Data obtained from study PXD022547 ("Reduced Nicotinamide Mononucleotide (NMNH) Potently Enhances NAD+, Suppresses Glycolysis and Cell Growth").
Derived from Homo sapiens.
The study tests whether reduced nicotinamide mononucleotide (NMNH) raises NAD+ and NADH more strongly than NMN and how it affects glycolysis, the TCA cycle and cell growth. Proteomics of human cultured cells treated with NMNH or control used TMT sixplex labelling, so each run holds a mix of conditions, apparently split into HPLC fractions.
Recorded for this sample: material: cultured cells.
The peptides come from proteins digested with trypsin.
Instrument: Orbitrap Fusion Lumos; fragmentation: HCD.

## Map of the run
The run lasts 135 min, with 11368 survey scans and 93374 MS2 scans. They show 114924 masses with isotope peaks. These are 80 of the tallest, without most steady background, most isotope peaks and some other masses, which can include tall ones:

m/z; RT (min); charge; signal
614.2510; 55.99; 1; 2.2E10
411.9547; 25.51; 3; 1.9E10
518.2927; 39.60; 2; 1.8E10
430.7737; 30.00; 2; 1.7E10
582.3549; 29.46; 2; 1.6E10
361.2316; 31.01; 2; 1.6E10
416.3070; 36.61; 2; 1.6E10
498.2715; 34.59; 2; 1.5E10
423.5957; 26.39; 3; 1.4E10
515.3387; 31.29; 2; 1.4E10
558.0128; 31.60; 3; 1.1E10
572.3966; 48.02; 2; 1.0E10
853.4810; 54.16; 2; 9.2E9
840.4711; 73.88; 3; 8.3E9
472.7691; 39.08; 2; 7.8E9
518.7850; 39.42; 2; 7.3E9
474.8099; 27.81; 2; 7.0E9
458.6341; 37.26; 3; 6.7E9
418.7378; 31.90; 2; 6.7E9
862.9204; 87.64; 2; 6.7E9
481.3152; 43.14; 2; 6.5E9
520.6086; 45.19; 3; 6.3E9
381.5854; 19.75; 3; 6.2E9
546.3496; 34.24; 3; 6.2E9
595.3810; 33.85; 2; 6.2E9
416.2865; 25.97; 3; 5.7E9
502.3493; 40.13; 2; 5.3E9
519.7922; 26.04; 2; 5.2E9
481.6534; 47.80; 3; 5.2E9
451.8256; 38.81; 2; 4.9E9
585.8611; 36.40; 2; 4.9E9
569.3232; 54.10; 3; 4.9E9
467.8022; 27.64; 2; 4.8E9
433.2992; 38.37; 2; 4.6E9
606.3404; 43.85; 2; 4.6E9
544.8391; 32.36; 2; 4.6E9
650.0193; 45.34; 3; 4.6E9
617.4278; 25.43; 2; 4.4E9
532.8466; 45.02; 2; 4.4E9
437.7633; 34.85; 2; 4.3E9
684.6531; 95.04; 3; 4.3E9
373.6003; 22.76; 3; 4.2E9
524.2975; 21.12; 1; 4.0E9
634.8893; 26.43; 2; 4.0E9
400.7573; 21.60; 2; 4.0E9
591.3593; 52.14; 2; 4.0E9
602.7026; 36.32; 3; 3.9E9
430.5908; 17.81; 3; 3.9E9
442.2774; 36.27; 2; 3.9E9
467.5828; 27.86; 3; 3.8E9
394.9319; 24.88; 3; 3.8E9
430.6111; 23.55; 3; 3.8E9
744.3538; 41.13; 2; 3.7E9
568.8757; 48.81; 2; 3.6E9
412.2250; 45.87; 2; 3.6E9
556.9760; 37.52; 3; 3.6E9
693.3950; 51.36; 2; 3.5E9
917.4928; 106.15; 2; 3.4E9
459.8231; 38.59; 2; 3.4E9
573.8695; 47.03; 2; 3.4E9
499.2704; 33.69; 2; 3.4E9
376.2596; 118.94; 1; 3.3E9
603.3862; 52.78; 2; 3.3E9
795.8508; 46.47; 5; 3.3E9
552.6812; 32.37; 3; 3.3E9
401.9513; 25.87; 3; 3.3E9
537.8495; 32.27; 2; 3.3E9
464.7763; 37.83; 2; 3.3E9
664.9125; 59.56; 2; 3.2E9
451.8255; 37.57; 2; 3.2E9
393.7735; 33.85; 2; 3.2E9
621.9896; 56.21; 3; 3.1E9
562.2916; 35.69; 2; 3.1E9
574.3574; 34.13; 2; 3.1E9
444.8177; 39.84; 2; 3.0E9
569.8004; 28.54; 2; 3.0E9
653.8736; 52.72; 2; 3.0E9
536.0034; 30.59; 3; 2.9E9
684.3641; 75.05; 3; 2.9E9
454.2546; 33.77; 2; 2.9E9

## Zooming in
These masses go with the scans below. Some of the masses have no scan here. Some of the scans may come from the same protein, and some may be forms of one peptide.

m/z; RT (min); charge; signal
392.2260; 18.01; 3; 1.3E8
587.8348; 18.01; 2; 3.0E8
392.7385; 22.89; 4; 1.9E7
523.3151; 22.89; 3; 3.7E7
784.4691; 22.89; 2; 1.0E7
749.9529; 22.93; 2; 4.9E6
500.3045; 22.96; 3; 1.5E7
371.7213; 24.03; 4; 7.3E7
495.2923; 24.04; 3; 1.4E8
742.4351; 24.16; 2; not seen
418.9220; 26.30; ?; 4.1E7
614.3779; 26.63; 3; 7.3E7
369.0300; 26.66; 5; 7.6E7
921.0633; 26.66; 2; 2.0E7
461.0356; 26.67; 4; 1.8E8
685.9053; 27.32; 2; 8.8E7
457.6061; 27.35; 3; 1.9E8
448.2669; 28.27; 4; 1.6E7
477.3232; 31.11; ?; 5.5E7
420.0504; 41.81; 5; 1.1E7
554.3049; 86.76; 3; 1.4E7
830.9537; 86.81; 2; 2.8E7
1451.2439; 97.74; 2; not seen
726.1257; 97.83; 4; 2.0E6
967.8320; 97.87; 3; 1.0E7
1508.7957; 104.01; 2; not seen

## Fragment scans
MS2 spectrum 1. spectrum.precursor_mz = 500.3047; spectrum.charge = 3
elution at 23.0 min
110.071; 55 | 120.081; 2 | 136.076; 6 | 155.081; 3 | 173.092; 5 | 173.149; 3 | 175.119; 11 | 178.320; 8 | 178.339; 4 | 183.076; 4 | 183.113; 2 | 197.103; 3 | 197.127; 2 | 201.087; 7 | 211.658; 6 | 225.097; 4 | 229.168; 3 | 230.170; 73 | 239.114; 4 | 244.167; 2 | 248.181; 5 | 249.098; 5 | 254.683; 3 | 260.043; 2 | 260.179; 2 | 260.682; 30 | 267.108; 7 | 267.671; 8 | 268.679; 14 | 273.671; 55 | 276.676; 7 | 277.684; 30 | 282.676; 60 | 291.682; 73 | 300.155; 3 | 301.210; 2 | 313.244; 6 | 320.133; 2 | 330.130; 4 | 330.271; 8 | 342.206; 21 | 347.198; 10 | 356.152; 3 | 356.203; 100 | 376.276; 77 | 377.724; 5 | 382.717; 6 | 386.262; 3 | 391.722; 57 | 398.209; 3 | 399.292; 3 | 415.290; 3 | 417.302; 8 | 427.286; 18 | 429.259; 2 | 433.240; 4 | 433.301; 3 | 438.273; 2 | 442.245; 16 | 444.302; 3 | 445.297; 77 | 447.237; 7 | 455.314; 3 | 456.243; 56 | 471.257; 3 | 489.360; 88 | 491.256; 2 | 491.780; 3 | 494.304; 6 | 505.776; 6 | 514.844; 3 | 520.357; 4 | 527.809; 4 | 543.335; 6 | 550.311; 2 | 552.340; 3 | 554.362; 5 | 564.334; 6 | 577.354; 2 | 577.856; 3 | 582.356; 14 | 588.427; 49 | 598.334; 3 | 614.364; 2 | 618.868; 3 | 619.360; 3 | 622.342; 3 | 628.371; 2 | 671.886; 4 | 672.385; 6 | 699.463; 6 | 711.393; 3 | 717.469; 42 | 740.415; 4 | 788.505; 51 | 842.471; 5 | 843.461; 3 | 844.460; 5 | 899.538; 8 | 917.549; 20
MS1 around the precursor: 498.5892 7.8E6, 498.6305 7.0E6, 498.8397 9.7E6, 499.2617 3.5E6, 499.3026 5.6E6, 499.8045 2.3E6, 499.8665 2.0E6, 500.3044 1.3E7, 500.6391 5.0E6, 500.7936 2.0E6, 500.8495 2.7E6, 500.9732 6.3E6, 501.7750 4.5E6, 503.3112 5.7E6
Peptide: K[TMT6plex]SHEAEVLK[TMT6plex] (prob. 50%); else [TMT6plex]-KSHEAEVLK[TMT6plex] (prob. 45%)
Protein: Stathmin (STMN1, P16949)
Ion assignments for the leading candidate:
- 376.276: y1
- 489.360: y2
- 588.427: y3
- 717.469: y4
- 788.505: y5
- 917.549: y6
- 527.809: y7(2+)
- 445.297: b2
- 582.356: b3
- 291.682: b3(2+)
- 711.393: b4
- 356.203: b4(2+)
- 391.722: b5(2+)
- 456.243: b6(2+)
- 505.776: b7(2+)
- 699.463: y4-18
- 899.538: y6-18
- 427.286: b2-18
- 282.676: b3-18(2+)
- 347.198: b4-18(2+)
- 382.717: b5-18(2+)
- 447.237: b6-18(2+)
- 330.271: a1
- 417.302: a2
- 554.362: a3
- 494.304: p-18(3+)
- 173.092: EA-28 internal
- 183.076: EA-18 internal
- 197.103: SH-28 internal
- 201.087: EA internal
- 225.097: SH internal
- 239.114: HE-28 internal
- 249.098: HE-18 internal
- 267.108: HE internal
- 300.155: AEV internal
- 330.130: EAE internal
- 110.071: imm(H)
- 230.170: whole tag

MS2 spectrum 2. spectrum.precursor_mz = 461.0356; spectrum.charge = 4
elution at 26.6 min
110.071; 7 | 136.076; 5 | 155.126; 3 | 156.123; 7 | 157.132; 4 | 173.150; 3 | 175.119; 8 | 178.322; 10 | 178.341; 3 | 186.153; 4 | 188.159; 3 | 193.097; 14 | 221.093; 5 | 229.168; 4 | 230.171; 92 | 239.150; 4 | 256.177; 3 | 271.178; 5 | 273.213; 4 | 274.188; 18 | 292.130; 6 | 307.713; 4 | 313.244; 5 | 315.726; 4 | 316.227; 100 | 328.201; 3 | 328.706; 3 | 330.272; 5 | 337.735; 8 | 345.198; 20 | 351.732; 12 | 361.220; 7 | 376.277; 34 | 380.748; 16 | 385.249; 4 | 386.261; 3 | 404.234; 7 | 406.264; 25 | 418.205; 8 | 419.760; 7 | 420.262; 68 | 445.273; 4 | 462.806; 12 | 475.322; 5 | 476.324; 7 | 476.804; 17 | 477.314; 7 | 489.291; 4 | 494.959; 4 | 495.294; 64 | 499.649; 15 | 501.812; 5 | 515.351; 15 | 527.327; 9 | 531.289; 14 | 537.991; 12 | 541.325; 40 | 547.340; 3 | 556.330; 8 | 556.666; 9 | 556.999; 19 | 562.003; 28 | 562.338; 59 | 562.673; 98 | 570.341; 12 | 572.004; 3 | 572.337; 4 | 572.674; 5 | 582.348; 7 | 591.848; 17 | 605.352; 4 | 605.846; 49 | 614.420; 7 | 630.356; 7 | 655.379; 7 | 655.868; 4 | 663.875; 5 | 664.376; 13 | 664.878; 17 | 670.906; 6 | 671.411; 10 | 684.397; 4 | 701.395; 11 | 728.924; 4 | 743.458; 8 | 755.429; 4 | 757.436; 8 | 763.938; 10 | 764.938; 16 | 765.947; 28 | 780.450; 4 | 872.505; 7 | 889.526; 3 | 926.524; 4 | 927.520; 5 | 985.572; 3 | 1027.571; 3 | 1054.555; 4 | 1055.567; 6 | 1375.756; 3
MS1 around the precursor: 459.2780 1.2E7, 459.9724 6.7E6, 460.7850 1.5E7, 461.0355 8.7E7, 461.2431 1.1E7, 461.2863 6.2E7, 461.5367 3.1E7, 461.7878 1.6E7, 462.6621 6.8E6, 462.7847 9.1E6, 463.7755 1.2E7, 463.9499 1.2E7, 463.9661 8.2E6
Peptide: [TMT6plex]-DK[TMT6plex]HIEEVRK[TMT6plex] (prob. 99%)
Protein: Stathmin (STMN1, P16949)
Ion assignments:
- 376.277: y1
- 316.227: y3(2+)
- 380.748: y4(2+)
- 889.526: y5
- 445.273: y5(2+)
- 501.812: y6(2+)
- 570.341: y7(2+)
- 499.649: y8(3+)
- 345.198: b1
- 351.732: b2(2+)
- 420.262: b3(2+)
- 476.804: b4(2+)
- 541.325: b5(2+)
- 361.220: b5(3+)
- 605.846: b6(2+)
- 404.234: b6(3+)
- 655.379: b7(2+)
- 489.291: b8(3+)
- 515.351: y2-17
- 614.420: y3-17
- 307.713: y3-17(2+)
- 743.458: y4-17
- 872.505: y5-17
- 110.071: imm(H)
- 230.171: whole tag

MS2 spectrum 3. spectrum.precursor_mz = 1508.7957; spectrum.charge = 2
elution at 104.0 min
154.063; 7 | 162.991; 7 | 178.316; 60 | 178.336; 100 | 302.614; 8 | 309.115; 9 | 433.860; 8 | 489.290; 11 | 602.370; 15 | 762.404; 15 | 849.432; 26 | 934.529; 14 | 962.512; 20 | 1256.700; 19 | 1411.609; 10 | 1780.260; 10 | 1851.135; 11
Peptide: [TMT6plex]-SATLC[Carbamidomethyl]SLPSC[Carbamidomethyl]PPFIPLNFEATPIVR (prob. 90%)
Protein: Elongation factor-like GTPase 1 (EFL1, Q7Z2Z2)
Ion assignments:
- 1256.700: y11
- 489.290: b3
- 602.370: b4
- 762.404: b5
- 849.432: b6
- 962.512: b7

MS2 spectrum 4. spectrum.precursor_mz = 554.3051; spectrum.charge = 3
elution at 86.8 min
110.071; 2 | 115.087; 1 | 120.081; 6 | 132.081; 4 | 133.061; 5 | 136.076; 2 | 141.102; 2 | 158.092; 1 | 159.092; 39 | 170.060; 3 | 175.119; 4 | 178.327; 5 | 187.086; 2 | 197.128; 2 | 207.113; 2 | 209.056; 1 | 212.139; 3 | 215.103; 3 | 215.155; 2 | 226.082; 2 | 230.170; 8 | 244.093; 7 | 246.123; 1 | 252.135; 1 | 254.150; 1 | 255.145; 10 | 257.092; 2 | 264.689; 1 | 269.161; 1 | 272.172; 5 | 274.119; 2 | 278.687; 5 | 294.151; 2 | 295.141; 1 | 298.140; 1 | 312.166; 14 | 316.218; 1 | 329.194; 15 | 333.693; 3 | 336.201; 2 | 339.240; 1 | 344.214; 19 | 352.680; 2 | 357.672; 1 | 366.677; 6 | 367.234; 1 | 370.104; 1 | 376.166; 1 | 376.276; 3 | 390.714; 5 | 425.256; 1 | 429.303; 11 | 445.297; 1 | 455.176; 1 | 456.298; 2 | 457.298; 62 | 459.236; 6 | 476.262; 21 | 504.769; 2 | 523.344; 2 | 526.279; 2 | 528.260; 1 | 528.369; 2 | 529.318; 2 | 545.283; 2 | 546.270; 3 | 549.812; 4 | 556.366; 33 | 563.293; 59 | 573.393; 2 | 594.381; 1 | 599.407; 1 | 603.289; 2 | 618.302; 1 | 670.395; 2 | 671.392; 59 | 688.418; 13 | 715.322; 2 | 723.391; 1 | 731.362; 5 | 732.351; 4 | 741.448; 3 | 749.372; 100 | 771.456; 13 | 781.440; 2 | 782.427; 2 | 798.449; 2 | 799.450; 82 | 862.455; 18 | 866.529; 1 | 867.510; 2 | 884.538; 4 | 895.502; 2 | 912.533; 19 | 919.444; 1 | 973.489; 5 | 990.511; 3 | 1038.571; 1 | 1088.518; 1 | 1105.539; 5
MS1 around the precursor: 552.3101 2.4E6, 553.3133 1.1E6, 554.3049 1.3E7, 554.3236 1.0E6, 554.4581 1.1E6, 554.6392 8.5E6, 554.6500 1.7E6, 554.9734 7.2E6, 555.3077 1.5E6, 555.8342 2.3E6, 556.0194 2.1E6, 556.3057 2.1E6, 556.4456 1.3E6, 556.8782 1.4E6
Peptide: [TMT6plex]-NIVDQIWSFGPR (prob. 99%)
Protein: Elongation factor-like GTPase 1 (EFL1, Q7Z2Z2)
Ion assignments:
- 175.119: y1
- 272.172: y2
- 329.194: y3
- 476.262: y4
- 563.293: y5
- 749.372: y6
- 862.455: y7
- 990.511: y8
- 1105.539: y9
- 344.214: b1
- 457.298: b2
- 556.366: b3
- 671.392: b4
- 799.450: b5
- 912.533: b6
- 158.092: y1-17
- 255.145: y2-17
- 312.166: y3-17
- 459.236: y4-17
- 545.283: y5-18
- 546.270: y5-17
- 731.362: y6-18
- 732.351: y6-17
- 366.677: y6-17(2+)
- 973.489: y8-17
- 1088.518: y9-17
- 781.440: b5-18
- 782.427: b5-17
- 895.502: b6-17
- 316.218: a1
- 429.303: a2
- 528.369: a3
- 771.456: a5
- 884.538: a6
- 215.103: VD internal
- 244.093: DQ internal
- 246.123: WS-28 internal
- 274.119: WS internal
- 120.081: imm(F)
- 159.092: imm(W)
- 230.170: whole tag

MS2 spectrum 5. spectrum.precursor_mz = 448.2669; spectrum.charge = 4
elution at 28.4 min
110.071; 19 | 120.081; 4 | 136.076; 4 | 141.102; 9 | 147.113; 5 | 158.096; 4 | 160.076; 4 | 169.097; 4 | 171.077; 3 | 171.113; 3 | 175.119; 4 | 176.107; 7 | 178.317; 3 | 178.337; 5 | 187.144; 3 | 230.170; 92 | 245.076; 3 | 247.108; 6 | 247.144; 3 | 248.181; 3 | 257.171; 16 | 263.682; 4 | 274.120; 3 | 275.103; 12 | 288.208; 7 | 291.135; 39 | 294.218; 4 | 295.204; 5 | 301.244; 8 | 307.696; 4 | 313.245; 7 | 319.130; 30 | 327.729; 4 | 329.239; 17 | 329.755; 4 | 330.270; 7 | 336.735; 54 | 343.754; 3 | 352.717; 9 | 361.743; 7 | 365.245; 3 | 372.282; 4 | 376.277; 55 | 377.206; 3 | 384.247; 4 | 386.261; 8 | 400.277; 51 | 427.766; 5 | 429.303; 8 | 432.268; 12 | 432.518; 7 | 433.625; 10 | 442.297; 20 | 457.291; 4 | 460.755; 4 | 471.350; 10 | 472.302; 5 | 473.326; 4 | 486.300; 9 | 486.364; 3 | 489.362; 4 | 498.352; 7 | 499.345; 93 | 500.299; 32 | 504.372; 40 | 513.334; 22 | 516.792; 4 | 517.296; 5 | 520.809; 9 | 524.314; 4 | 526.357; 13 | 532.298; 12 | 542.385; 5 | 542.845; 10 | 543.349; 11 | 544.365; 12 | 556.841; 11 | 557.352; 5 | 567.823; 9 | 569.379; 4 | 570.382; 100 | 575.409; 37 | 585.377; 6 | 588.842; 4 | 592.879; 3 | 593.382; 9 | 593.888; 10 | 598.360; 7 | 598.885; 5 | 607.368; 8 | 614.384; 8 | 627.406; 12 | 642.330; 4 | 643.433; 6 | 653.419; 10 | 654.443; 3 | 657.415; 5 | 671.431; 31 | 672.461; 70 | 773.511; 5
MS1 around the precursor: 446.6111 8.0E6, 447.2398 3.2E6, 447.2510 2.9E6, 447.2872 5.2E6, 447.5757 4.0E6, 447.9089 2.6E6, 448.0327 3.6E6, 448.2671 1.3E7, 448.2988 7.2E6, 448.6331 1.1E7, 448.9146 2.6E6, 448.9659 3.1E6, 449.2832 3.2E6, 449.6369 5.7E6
Peptide: [TMT6plex]-M[Oxidation]AEEK[TMT6plex]LTHK[TMT6plex] (prob. 90%)
Protein: Stathmin (STMN1, P16949)
Ion assignments:
- 376.277: y1
- 513.334: y2
- 257.171: y2(2+)
- 614.384: y3
- 307.696: y3(2+)
- 377.206: b1
- 532.298: b5(2+)
- 588.842: b6(2+)
- 384.247: b2-64
- 642.330: b4-64
- 432.268: p-64(4+)
- 110.071: imm(H)
- 230.170: whole tag
- 432.518: p-64(4+)+i

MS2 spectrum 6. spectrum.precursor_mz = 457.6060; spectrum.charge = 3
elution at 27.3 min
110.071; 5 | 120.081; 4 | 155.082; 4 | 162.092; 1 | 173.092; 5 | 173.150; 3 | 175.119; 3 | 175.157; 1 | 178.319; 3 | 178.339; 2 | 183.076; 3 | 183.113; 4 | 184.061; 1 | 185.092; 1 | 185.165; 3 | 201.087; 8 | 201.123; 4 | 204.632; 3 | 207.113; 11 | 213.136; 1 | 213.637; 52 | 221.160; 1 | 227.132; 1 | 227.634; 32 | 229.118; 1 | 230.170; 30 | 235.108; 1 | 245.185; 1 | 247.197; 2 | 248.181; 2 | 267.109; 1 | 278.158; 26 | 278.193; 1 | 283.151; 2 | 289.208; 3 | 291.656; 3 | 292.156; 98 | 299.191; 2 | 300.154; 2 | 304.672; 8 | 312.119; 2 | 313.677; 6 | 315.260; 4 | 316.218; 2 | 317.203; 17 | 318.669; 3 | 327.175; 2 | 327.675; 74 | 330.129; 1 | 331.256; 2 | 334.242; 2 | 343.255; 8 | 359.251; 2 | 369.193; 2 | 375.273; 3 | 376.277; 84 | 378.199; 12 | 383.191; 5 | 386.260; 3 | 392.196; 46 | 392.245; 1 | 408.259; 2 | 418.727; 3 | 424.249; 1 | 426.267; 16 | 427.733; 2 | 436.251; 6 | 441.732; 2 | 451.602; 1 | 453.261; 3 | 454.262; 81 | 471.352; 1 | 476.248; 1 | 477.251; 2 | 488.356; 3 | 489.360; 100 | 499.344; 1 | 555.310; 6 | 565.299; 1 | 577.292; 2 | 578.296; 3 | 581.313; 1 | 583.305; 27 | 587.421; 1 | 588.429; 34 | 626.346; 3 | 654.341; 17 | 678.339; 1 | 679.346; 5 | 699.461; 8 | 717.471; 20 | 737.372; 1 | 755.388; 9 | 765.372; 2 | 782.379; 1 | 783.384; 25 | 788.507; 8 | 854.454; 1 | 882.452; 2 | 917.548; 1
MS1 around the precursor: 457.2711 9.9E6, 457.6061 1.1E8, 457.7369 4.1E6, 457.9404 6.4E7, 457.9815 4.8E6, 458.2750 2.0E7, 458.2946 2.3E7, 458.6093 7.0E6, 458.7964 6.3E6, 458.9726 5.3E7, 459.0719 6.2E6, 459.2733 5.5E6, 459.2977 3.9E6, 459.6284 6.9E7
Peptide: [TMT6plex]-SHEAEVLK[TMT6plex] (prob. 99%)
Protein: Stathmin (STMN1, P16949)
Ion assignments:
- 376.277: y1
- 489.360: y2
- 245.185: y2(2+)
- 588.429: y3
- 717.471: y4
- 788.507: y5
- 917.548: y6
- 317.203: b1
- 454.262: b2
- 227.634: b2(2+)
- 583.305: b3
- 292.156: b3(2+)
- 654.341: b4
- 327.675: b4(2+)
- 783.384: b5
- 392.196: b5(2+)
- 882.452: b6
- 441.732: b6(2+)
- 359.251: y1-17
- 471.352: y2-18
- 699.461: y4-18
- 436.251: b2-18
- 565.299: b3-18
- 283.151: b3-18(2+)
- 318.669: b4-18(2+)
- 765.372: b5-18
- 383.191: b5-18(2+)
- 289.208: a1
- 426.267: a2
- 555.310: a3
- 626.346: a4
- 755.388: a5
- 854.454: a6
- 451.602: p-18(3+)
- 173.092: EA-28 internal
- 183.076: EA-18 internal
- 201.087: EA internal
- 201.123: EV-28 internal
- 229.118: EV internal
- 267.109: HE internal
- 300.154: AEV internal
- 312.119: EAE-18 internal
- 330.129: EAE internal
- 110.071: imm(H)
- 230.170: whole tag

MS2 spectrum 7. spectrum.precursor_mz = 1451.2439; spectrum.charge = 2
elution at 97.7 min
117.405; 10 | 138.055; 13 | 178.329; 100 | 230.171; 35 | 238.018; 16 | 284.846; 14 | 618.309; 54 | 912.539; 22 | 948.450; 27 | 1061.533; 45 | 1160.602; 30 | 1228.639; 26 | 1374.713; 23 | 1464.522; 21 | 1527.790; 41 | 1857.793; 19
Peptide: [TMT6plex]-IC[Carbamidomethyl]DGC[Carbamidomethyl]IIVVDAVEGVC[Carbamidomethyl]PQTQAVLR (prob. 90%)
Protein: Elongation factor-like GTPase 1 (EFL1, Q7Z2Z2)
Ion assignments:
- 912.539: y8
- 1228.639: y11
- 1527.790: y14
- 618.309: b3
- 948.450: b6
- 1061.533: b7
- 1160.602: b8
- 1374.713: b10
- 230.171: whole tag

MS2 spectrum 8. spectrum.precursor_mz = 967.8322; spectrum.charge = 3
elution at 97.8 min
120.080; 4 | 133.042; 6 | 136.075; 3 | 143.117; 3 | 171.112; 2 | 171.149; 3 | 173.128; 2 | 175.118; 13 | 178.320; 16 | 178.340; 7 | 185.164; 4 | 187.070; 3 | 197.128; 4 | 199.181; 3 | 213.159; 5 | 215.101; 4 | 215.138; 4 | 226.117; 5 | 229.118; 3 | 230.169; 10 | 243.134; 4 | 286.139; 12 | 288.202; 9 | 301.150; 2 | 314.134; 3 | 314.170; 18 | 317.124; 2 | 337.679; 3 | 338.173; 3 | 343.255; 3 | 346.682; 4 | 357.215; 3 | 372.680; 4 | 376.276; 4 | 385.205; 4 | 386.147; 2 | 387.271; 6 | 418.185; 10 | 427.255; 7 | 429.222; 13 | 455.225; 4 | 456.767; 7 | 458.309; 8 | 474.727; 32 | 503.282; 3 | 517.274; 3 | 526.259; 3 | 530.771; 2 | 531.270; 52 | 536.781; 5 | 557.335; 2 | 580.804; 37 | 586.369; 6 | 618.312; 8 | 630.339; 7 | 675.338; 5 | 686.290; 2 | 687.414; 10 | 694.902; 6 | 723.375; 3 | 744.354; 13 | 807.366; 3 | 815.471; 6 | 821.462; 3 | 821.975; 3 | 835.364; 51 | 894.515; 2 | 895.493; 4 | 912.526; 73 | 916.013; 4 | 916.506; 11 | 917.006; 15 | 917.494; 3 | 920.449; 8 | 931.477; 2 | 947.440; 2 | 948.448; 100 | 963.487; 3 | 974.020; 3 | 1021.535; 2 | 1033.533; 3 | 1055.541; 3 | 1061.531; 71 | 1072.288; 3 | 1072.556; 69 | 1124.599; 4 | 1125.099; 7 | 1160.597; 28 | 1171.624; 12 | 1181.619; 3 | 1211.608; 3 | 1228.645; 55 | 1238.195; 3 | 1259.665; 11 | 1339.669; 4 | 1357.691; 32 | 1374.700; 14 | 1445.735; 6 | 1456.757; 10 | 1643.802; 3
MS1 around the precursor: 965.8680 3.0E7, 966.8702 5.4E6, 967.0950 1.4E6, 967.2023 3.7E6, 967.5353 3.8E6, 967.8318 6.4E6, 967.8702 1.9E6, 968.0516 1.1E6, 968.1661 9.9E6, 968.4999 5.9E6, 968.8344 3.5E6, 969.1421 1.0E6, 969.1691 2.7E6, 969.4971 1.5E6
Same neutral mass as scan 7, at another charge and at about the same time. Recurring here: scan 7's b3, b6, b7, b8, b10, y8 and y11.
Peptide: [TMT6plex]-IC[Carbamidomethyl]DGC[Carbamidomethyl]IIVVDAVEGVC[Carbamidomethyl]PQTQAVLR (prob. 99%)
Protein: Elongation factor-like GTPase 1 (EFL1, Q7Z2Z2)
Ion assignments:
- 175.118: y1
- 288.202: y2
- 387.271: y3
- 458.309: y4
- 586.369: y5
- 687.414: y6
- 815.471: y7
- 912.526: y8
- 456.767: y8(2+)
- 1072.556: y9
- 536.781: y9(2+)
- 1171.624: y10
- 1228.645: y11
- 1357.691: y12
- 1456.757: y13
- 343.255: b1
- 503.282: b2
- 618.312: b3
- 675.338: b4
- 835.364: b5
- 948.448: b6
- 1061.531: b7
- 1160.597: b8
- 1259.665: b9
- 1374.700: b10
- 1445.735: b11
- 894.515: y8-18
- 895.493: y8-17
- 1339.669: y12-18
- 807.366: a5
- 920.449: a6
- 1033.533: a7
- 143.117: AV-28 internal
- 171.112: AV internal
- 185.164: IV-28 internal
- 187.070: DA internal
- 213.159: IV internal
- 215.101: VD internal
- 226.117: PQ internal
- 229.118: VE internal
- 286.139: VDA internal
- 301.150: TQA internal
- 314.170: VVD internal
- 385.205: VVDA internal
- 386.147: C[Carbamidomethyl]PQ internal
- 427.255: IVVD internal
- 455.225: PQTQ internal
- 526.259: PQTQA internal
- 133.042: imm(C(cam))
- 230.169: whole tag

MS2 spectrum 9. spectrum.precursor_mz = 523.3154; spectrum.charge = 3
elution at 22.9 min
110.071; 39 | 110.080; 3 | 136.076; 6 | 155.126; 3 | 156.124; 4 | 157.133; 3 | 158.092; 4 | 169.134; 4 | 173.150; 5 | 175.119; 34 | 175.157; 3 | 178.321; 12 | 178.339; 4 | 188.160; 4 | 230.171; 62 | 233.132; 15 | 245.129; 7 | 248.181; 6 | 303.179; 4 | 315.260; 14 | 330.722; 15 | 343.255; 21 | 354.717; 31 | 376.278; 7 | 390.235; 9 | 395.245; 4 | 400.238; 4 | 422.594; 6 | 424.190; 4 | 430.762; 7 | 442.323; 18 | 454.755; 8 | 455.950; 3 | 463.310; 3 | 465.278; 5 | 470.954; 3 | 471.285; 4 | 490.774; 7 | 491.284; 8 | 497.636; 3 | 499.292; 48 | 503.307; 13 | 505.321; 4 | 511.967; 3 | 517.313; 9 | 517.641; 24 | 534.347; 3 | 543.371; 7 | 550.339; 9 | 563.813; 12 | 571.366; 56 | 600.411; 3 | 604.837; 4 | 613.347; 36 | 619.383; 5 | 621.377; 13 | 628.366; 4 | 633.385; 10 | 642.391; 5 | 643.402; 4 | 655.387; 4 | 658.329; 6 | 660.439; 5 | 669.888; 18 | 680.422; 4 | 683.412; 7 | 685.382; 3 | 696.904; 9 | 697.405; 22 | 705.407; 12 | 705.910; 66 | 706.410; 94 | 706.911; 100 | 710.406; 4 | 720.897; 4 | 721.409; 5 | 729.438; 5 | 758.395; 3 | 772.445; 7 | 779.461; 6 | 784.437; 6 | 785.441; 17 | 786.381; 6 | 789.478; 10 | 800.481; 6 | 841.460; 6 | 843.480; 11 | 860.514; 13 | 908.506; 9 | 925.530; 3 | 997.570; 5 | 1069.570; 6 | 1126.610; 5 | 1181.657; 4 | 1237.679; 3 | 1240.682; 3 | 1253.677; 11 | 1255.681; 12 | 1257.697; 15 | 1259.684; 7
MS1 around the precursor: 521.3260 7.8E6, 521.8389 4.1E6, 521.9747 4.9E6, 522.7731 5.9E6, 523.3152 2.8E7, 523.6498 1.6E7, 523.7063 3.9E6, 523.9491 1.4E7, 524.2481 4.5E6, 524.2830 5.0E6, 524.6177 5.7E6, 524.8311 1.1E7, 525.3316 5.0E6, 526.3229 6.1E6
Peptide: [TMT6plex]-IVEHAEK[TMT6plex]QR (prob. 99%)
Protein: Elongation factor-like GTPase 1 (EFL1, Q7Z2Z2)
Ion assignments:
- 175.119: y1
- 303.179: y2
- 660.439: y3
- 330.722: y3(2+)
- 789.478: y4
- 395.245: y4(2+)
- 860.514: y5
- 430.762: y5(2+)
- 997.570: y6
- 499.292: y6(2+)
- 1126.610: y7
- 563.813: y7(2+)
- 613.347: y8(2+)
- 343.255: b1
- 442.323: b2
- 571.366: b3
- 354.717: b4(2+)
- 779.461: b5
- 390.235: b5(2+)
- 908.506: b6
- 454.755: b6(2+)
- 633.385: b7(2+)
- 697.405: b8(2+)
- 158.092: y1-17
- 643.402: y3-17
- 772.445: y4-17
- 843.480: y5-17
- 490.774: y6-17(2+)
- 604.837: y8-17(2+)
- 315.260: a1
- 543.371: a3
- 517.313: p-18(3+)
- 517.641: p-17(3+)
- 110.071: imm(H)
- 230.171: whole tag

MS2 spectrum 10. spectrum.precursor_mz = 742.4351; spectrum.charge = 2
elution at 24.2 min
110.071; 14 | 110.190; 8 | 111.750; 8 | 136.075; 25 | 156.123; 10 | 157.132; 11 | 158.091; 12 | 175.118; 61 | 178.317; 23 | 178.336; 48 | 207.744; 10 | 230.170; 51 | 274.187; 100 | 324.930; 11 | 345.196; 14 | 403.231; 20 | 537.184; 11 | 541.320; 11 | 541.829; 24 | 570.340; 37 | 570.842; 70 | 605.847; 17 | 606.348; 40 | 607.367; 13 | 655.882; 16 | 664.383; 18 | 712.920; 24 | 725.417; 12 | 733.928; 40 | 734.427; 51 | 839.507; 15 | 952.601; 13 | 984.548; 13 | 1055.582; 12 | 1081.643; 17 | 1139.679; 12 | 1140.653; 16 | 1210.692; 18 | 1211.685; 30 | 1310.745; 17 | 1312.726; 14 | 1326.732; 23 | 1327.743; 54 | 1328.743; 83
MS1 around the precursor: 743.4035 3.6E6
Compared with scan 2, the neutral mass is about 357.26 Da lighter. The peaks in common include that scan's b1, b5(2+) and b6(2+).
Peptide: [TMT6plex]-DK[TMT6plex]HIEEVR (prob. 99%)
Protein: Stathmin (STMN1, P16949)
Ion assignments:
- 175.118: y1
- 274.187: y2
- 403.231: y3
- 1139.679: y7
- 570.340: y7(2+)
- 345.196: b1
- 839.507: b3
- 952.601: b4
- 1081.643: b5
- 541.320: b5(2+)
- 1210.692: b6
- 605.847: b6(2+)
- 158.091: y1-17
- 733.928: p-17(2+)
- 110.071: imm(H)
- 230.170: whole tag
- 734.427: p-17(2+)+i

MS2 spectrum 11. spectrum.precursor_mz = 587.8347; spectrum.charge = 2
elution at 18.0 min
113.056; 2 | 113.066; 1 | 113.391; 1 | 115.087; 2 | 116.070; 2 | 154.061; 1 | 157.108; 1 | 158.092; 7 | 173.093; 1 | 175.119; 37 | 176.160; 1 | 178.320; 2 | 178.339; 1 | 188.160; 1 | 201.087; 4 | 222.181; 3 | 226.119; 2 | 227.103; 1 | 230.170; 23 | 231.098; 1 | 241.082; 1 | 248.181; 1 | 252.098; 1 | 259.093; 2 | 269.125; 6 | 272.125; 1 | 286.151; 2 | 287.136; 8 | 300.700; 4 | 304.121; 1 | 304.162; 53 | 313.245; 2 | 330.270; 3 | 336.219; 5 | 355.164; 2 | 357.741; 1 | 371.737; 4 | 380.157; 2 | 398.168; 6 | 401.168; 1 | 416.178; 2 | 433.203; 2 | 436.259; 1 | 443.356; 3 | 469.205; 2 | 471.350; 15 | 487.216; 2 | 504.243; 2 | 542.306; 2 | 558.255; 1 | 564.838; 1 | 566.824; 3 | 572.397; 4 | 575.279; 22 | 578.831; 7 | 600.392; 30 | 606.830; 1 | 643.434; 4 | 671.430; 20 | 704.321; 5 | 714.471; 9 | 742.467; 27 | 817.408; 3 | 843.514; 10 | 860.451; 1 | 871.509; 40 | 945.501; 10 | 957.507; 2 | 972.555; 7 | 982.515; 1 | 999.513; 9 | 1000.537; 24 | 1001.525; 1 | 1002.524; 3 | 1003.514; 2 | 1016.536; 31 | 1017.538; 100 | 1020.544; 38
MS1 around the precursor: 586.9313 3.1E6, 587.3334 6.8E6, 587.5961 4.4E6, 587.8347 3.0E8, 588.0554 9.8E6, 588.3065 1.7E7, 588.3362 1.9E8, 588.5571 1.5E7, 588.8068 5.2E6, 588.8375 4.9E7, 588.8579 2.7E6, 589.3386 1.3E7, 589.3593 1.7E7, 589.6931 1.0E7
Peptide: [TMT6plex]-KLEAAEER (prob. 60%); else K[TMT6plex]LEAAEER (prob. 35%)
Protein: Stathmin (STMN1, P16949) (or a close relative)
Ion assignments for the leading candidate:
- 175.119: y1
- 304.162: y2
- 433.203: y3
- 504.243: y4
- 575.279: y5
- 704.321: y6
- 817.408: y7
- 471.350: b2
- 600.392: b3
- 671.430: b4
- 336.219: b4(2+)
- 742.467: b5
- 371.737: b5(2+)
- 871.509: b6
- 436.259: b6(2+)
- 157.108: y1-18
- 158.092: y1-17
- 286.151: y2-18
- 287.136: y2-17
- 416.178: y3-17
- 487.216: y4-17
- 558.255: y5-17
- 330.270: a1
- 443.356: a2
- 572.397: a3
- 643.434: a4
- 714.471: a5
- 843.514: a6
- 578.831: p-18(2+)
- 173.093: EA-28 internal
- 201.087: EA internal
- 231.098: EE-28 internal
- 241.082: EE-18 internal
- 259.093: EE internal
- 272.125: EAA internal
- 401.168: EAAE internal
- 230.170: whole tag

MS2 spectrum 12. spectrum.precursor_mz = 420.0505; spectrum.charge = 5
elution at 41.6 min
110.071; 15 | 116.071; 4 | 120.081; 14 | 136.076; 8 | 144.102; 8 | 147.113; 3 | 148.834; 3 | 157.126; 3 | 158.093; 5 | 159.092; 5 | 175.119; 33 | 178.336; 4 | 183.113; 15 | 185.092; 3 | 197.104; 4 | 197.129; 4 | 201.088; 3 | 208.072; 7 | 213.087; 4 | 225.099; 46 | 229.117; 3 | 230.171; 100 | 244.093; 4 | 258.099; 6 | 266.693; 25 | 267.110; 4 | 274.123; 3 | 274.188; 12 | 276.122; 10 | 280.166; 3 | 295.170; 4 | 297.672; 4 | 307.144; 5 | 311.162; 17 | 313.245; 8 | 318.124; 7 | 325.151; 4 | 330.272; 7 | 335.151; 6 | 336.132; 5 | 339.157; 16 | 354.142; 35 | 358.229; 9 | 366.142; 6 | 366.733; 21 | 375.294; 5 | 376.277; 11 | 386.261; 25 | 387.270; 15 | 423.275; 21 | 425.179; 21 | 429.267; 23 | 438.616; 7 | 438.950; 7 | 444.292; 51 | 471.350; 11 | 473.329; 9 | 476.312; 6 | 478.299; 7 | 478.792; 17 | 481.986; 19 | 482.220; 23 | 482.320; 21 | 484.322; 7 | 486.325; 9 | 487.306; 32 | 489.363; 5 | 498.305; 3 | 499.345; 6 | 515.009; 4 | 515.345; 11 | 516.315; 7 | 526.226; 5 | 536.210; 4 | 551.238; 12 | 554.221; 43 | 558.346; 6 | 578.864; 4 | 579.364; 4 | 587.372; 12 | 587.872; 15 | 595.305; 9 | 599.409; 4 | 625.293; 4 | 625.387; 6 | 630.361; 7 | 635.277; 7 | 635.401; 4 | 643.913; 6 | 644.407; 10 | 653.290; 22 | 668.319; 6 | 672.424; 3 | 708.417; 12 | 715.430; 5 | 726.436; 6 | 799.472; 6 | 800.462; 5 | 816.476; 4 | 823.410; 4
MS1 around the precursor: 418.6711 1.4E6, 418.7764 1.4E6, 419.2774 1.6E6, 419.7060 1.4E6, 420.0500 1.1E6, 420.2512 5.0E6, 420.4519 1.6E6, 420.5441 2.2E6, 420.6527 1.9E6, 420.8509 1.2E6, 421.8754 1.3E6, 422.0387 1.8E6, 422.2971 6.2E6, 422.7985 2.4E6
Peptide: SHEAEVLK[TMT6plex]QLAEK[TMT6plex]R (prob. 99%)
Protein: Stathmin (STMN1, P16949)
Ion assignments:
- 175.119: y1
- 266.693: y2(2+)
- 366.733: y4(2+)
- 423.275: y5(2+)
- 487.306: y6(2+)
- 444.292: y7(3+)
- 481.986: y8(3+)
- 515.009: y9(3+)
- 225.099: b2
- 354.142: b3
- 425.179: b4
- 554.221: b5
- 653.290: b6
- 158.093: y1-17
- 715.430: y4-17
- 478.299: y6-18(2+)
- 478.792: y6-17(2+)
- 336.132: b3-18
- 536.210: b5-18
- 635.277: b6-18
- 197.104: a2
- 526.226: a5
- 625.293: a6
- 558.346: AEK[TMT6plex] internal
- 599.409: LK[TMT6plex]Q internal
- 110.071: imm(H)
- 230.171: whole tag
- 482.320: y8(3+)+i

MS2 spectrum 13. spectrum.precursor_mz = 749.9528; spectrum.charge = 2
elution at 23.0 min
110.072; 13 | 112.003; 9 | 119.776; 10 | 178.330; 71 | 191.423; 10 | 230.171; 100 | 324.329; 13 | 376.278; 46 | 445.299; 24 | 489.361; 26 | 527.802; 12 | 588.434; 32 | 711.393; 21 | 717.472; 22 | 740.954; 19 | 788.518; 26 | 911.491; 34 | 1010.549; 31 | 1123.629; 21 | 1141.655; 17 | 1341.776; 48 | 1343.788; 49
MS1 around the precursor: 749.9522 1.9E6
Compared with scan 6, this peptide measures about 128.09 Da heavier. Shared peaks include that scan's y1, y2, y3, y4 and y5. Shifted by that mass: that scan's b1 to 445.299 (b2 here), b3 to 711.393 (b4 here), b5 to 911.491 (b6 here), b6 to 1010.549 (b7 here).
Peptide: [TMT6plex]-KSHEAEVLK[TMT6plex] (prob. 55%); else K[TMT6plex]SHEAEVLK[TMT6plex] (prob. 40%)
Protein: Stathmin (STMN1, P16949)
Ion assignments for the leading candidate:
- 376.278: y1
- 489.361: y2
- 588.434: y3
- 717.472: y4
- 788.518: y5
- 527.802: y7(2+)
- 1141.655: y8
- 445.299: b2
- 711.393: b4
- 911.491: b6
- 1010.549: b7
- 1123.629: b8
- 740.954: p-18(2+)
- 110.072: imm(H)
- 230.171: whole tag

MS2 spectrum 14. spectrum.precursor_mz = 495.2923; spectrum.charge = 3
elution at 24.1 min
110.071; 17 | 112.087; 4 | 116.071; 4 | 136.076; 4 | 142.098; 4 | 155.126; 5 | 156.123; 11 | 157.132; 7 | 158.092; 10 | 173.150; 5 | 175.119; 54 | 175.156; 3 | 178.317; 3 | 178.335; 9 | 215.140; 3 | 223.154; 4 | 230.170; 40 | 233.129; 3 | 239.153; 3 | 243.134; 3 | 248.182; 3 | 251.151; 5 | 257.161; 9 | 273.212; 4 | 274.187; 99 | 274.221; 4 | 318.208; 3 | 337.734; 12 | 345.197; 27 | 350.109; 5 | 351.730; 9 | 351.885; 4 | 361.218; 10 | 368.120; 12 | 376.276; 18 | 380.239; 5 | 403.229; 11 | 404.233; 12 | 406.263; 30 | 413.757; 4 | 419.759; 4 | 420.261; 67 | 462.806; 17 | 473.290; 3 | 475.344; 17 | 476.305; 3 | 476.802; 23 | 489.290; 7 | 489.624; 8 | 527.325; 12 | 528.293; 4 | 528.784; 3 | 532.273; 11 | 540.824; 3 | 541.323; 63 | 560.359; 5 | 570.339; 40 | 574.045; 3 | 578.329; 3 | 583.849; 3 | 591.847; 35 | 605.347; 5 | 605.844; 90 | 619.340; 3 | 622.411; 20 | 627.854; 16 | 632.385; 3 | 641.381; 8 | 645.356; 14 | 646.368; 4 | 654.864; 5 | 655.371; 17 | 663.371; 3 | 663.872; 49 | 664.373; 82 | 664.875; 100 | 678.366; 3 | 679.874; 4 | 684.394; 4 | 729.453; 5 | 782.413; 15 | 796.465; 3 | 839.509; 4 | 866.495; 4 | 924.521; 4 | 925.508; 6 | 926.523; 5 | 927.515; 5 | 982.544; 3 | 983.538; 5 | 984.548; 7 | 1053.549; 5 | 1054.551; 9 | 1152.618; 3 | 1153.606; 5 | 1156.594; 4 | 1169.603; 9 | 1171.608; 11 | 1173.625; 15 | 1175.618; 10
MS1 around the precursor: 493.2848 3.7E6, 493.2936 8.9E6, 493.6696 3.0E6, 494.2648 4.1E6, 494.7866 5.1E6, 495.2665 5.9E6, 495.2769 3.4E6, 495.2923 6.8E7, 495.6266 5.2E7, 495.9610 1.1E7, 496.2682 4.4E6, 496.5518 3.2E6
Same neutral mass as scan 10, in a different charge state and at about the same time. Shared peaks include scan 10's b1, b3, b5(2+), b6(2+), y1, y2, y3 and y7(2+).
Peptide: [TMT6plex]-DK[TMT6plex]HIEEVR (prob. 99%)
Protein: Stathmin (STMN1, P16949)
Ion assignments:
- 175.119: y1
- 274.187: y2
- 403.229: y3
- 532.273: y4
- 645.356: y5
- 782.413: y6
- 570.339: y7(2+)
- 345.197: b1
- 351.730: b2(2+)
- 839.509: b3
- 420.261: b3(2+)
- 476.802: b4(2+)
- 541.323: b5(2+)
- 605.844: b6(2+)
- 158.092: y1-17
- 257.161: y2-17
- 646.368: b7-18(2+)
- 489.290: p-18(3+)
- 215.140: IE-28 internal
- 223.154: HI-28 internal
- 243.134: IE internal
- 251.151: HI internal
- 110.071: imm(H)
- 112.087: imm(R-17)
- 230.170: whole tag
- 489.624: p-18(3+)+i

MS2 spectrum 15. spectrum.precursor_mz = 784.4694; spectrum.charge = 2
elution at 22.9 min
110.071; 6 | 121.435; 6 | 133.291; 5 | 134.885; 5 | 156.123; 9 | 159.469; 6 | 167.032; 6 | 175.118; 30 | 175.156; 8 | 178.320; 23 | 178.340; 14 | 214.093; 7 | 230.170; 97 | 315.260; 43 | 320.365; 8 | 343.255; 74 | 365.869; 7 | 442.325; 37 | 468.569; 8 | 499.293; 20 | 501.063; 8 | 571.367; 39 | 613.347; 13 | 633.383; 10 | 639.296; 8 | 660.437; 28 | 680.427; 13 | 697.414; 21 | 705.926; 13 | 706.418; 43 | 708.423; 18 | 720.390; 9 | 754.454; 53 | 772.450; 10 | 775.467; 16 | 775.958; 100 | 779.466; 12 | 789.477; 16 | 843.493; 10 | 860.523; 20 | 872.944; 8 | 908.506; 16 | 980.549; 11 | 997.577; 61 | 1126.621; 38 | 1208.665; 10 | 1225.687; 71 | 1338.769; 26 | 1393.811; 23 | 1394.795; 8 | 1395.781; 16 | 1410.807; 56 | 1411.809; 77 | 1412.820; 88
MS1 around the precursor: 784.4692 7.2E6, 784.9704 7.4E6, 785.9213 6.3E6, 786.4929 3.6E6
The same neutral mass as scan 9, at another charge and at about the same time. The peaks in common include that scan's y1, y3, y4, y5, y6, y6(2+), y7 and y8(2+).
Peptide: [TMT6plex]-IVEHAEK[TMT6plex]QR (prob. 99%)
Protein: Elongation factor-like GTPase 1 (EFL1, Q7Z2Z2)
Ion assignments:
- 175.118: y1
- 660.437: y3
- 789.477: y4
- 860.523: y5
- 997.577: y6
- 499.293: y6(2+)
- 1126.621: y7
- 1225.687: y8
- 613.347: y8(2+)
- 343.255: b1
- 442.325: b2
- 571.367: b3
- 708.423: b4
- 779.466: b5
- 908.506: b6
- 633.383: b7(2+)
- 1393.811: b8
- 697.414: b8(2+)
- 772.450: y4-17
- 843.493: y5-17
- 980.549: y6-17
- 1208.665: y8-17
- 315.260: a1
- 680.427: a4
- 775.467: p-18(2+)
- 775.958: p-17(2+)
- 110.071: imm(H)
- 230.170: whole tag

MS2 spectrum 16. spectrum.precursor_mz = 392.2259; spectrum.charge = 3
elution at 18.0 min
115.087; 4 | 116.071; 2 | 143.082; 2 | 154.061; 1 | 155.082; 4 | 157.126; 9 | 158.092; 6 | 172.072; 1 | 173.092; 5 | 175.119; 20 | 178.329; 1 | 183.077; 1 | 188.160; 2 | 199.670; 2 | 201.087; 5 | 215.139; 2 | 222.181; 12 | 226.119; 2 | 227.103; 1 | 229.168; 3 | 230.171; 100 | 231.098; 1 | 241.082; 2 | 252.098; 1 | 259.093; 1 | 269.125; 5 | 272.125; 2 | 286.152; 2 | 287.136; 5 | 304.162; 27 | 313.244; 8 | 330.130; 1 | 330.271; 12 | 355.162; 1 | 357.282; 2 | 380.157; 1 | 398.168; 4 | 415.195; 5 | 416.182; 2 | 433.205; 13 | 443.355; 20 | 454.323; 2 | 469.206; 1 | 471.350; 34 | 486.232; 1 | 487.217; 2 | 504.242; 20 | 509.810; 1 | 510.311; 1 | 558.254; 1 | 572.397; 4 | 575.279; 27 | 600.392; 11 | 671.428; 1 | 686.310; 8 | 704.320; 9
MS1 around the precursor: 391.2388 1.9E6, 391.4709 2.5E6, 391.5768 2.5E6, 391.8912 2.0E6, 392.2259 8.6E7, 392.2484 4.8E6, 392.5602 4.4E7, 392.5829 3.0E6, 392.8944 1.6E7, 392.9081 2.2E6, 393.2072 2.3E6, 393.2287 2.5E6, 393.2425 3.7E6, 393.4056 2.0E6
Peptide: [TMT6plex]-KLEAAEER (prob. 50%); else K[TMT6plex]LEAAEER (prob. 45%)
Protein: Stathmin (STMN1, P16949) (or a close relative)
Ion assignments for the leading candidate:
- 175.119: y1
- 304.162: y2
- 433.205: y3
- 504.242: y4
- 575.279: y5
- 704.320: y6
- 471.350: b2
- 600.392: b3
- 671.428: b4
- 158.092: y1-17
- 286.152: y2-18
- 287.136: y2-17
- 415.195: y3-18
- 416.182: y3-17
- 486.232: y4-18
- 487.217: y4-17
- 558.254: y5-17
- 686.310: y6-18
- 454.323: b2-17
- 330.271: a1
- 443.355: a2
- 572.397: a3
- 115.087: AA-28 internal
- 143.082: AA internal
- 173.092: EA-28 internal
- 183.077: EA-18 internal
- 201.087: EA internal
- 231.098: EE-28 internal
- 241.082: EE-18 internal
- 259.093: EE internal
- 272.125: EAA internal
- 330.130: AEE internal
- 230.171: whole tag

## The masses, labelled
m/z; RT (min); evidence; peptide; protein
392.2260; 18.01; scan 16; [TMT6plex]-KLEAAEER (site uncertain); STMN1 (or a close relative)
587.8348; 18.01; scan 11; [TMT6plex]-KLEAAEER (site uncertain); STMN1 (or a close relative)
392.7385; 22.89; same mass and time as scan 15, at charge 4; [TMT6plex]-IVEHAEK[TMT6plex]QR; EFL1
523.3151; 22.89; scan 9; [TMT6plex]-IVEHAEK[TMT6plex]QR; EFL1
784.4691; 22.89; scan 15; [TMT6plex]-IVEHAEK[TMT6plex]QR; EFL1
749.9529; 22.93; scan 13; [TMT6plex]-KSHEAEVLK[TMT6plex] (site uncertain); STMN1
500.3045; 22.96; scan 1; K[TMT6plex]SHEAEVLK[TMT6plex] (site uncertain); STMN1
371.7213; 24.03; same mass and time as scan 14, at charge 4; [TMT6plex]-DK[TMT6plex]HIEEVR; STMN1
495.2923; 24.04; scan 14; [TMT6plex]-DK[TMT6plex]HIEEVR; STMN1
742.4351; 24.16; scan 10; [TMT6plex]-DK[TMT6plex]HIEEVR; STMN1
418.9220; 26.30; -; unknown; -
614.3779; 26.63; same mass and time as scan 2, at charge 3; [TMT6plex]-DK[TMT6plex]HIEEVRK[TMT6plex]; STMN1
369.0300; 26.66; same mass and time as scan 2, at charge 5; [TMT6plex]-DK[TMT6plex]HIEEVRK[TMT6plex]; STMN1
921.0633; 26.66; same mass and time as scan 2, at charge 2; [TMT6plex]-DK[TMT6plex]HIEEVRK[TMT6plex]; STMN1
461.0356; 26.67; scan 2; [TMT6plex]-DK[TMT6plex]HIEEVRK[TMT6plex]; STMN1
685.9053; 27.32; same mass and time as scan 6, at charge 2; [TMT6plex]-SHEAEVLK[TMT6plex]; STMN1
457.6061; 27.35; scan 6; [TMT6plex]-SHEAEVLK[TMT6plex]; STMN1
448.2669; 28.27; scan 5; [TMT6plex]-M[Oxidation]AEEK[TMT6plex]LTHK[TMT6plex]; STMN1
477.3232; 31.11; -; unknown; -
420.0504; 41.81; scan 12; SHEAEVLK[TMT6plex]QLAEK[TMT6plex]R; STMN1
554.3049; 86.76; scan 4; [TMT6plex]-NIVDQIWSFGPR; EFL1
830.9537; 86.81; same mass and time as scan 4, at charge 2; [TMT6plex]-NIVDQIWSFGPR; EFL1
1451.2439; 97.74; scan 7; [TMT6plex]-IC[Carbamidomethyl]DGC[Carbamidomethyl]IIVVDAVEGVC[Carbamidomethyl]PQTQAVLR; EFL1
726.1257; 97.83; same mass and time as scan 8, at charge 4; [TMT6plex]-IC[Carbamidomethyl]DGC[Carbamidomethyl]IIVVDAVEGVC[Carbamidomethyl]PQTQAVLR; EFL1
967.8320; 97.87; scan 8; [TMT6plex]-IC[Carbamidomethyl]DGC[Carbamidomethyl]IIVVDAVEGVC[Carbamidomethyl]PQTQAVLR; EFL1
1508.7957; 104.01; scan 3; [TMT6plex]-SATLC[Carbamidomethyl]SLPSC[Carbamidomethyl]PPFIPLNFEATPIVR; EFL1

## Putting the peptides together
- Scans 1, 2, 5, 6, 10, 11, 12, 13, 14 and 16: 7 peptides of Stathmin (STMN1, P16949). These scans cover residues 53-60, 62-76, 96-104 and 127-135 of its 149 residues. 1 of the peptides could also come from a close relative.
- Scans 3, 4, 7, 8, 9 and 15: 4 peptides of Elongation factor-like GTPase 1 (EFL1, Q7Z2Z2). These scans cover residues 109-132, 595-619, 818-829 and 1106-1114 of its 1120 residues.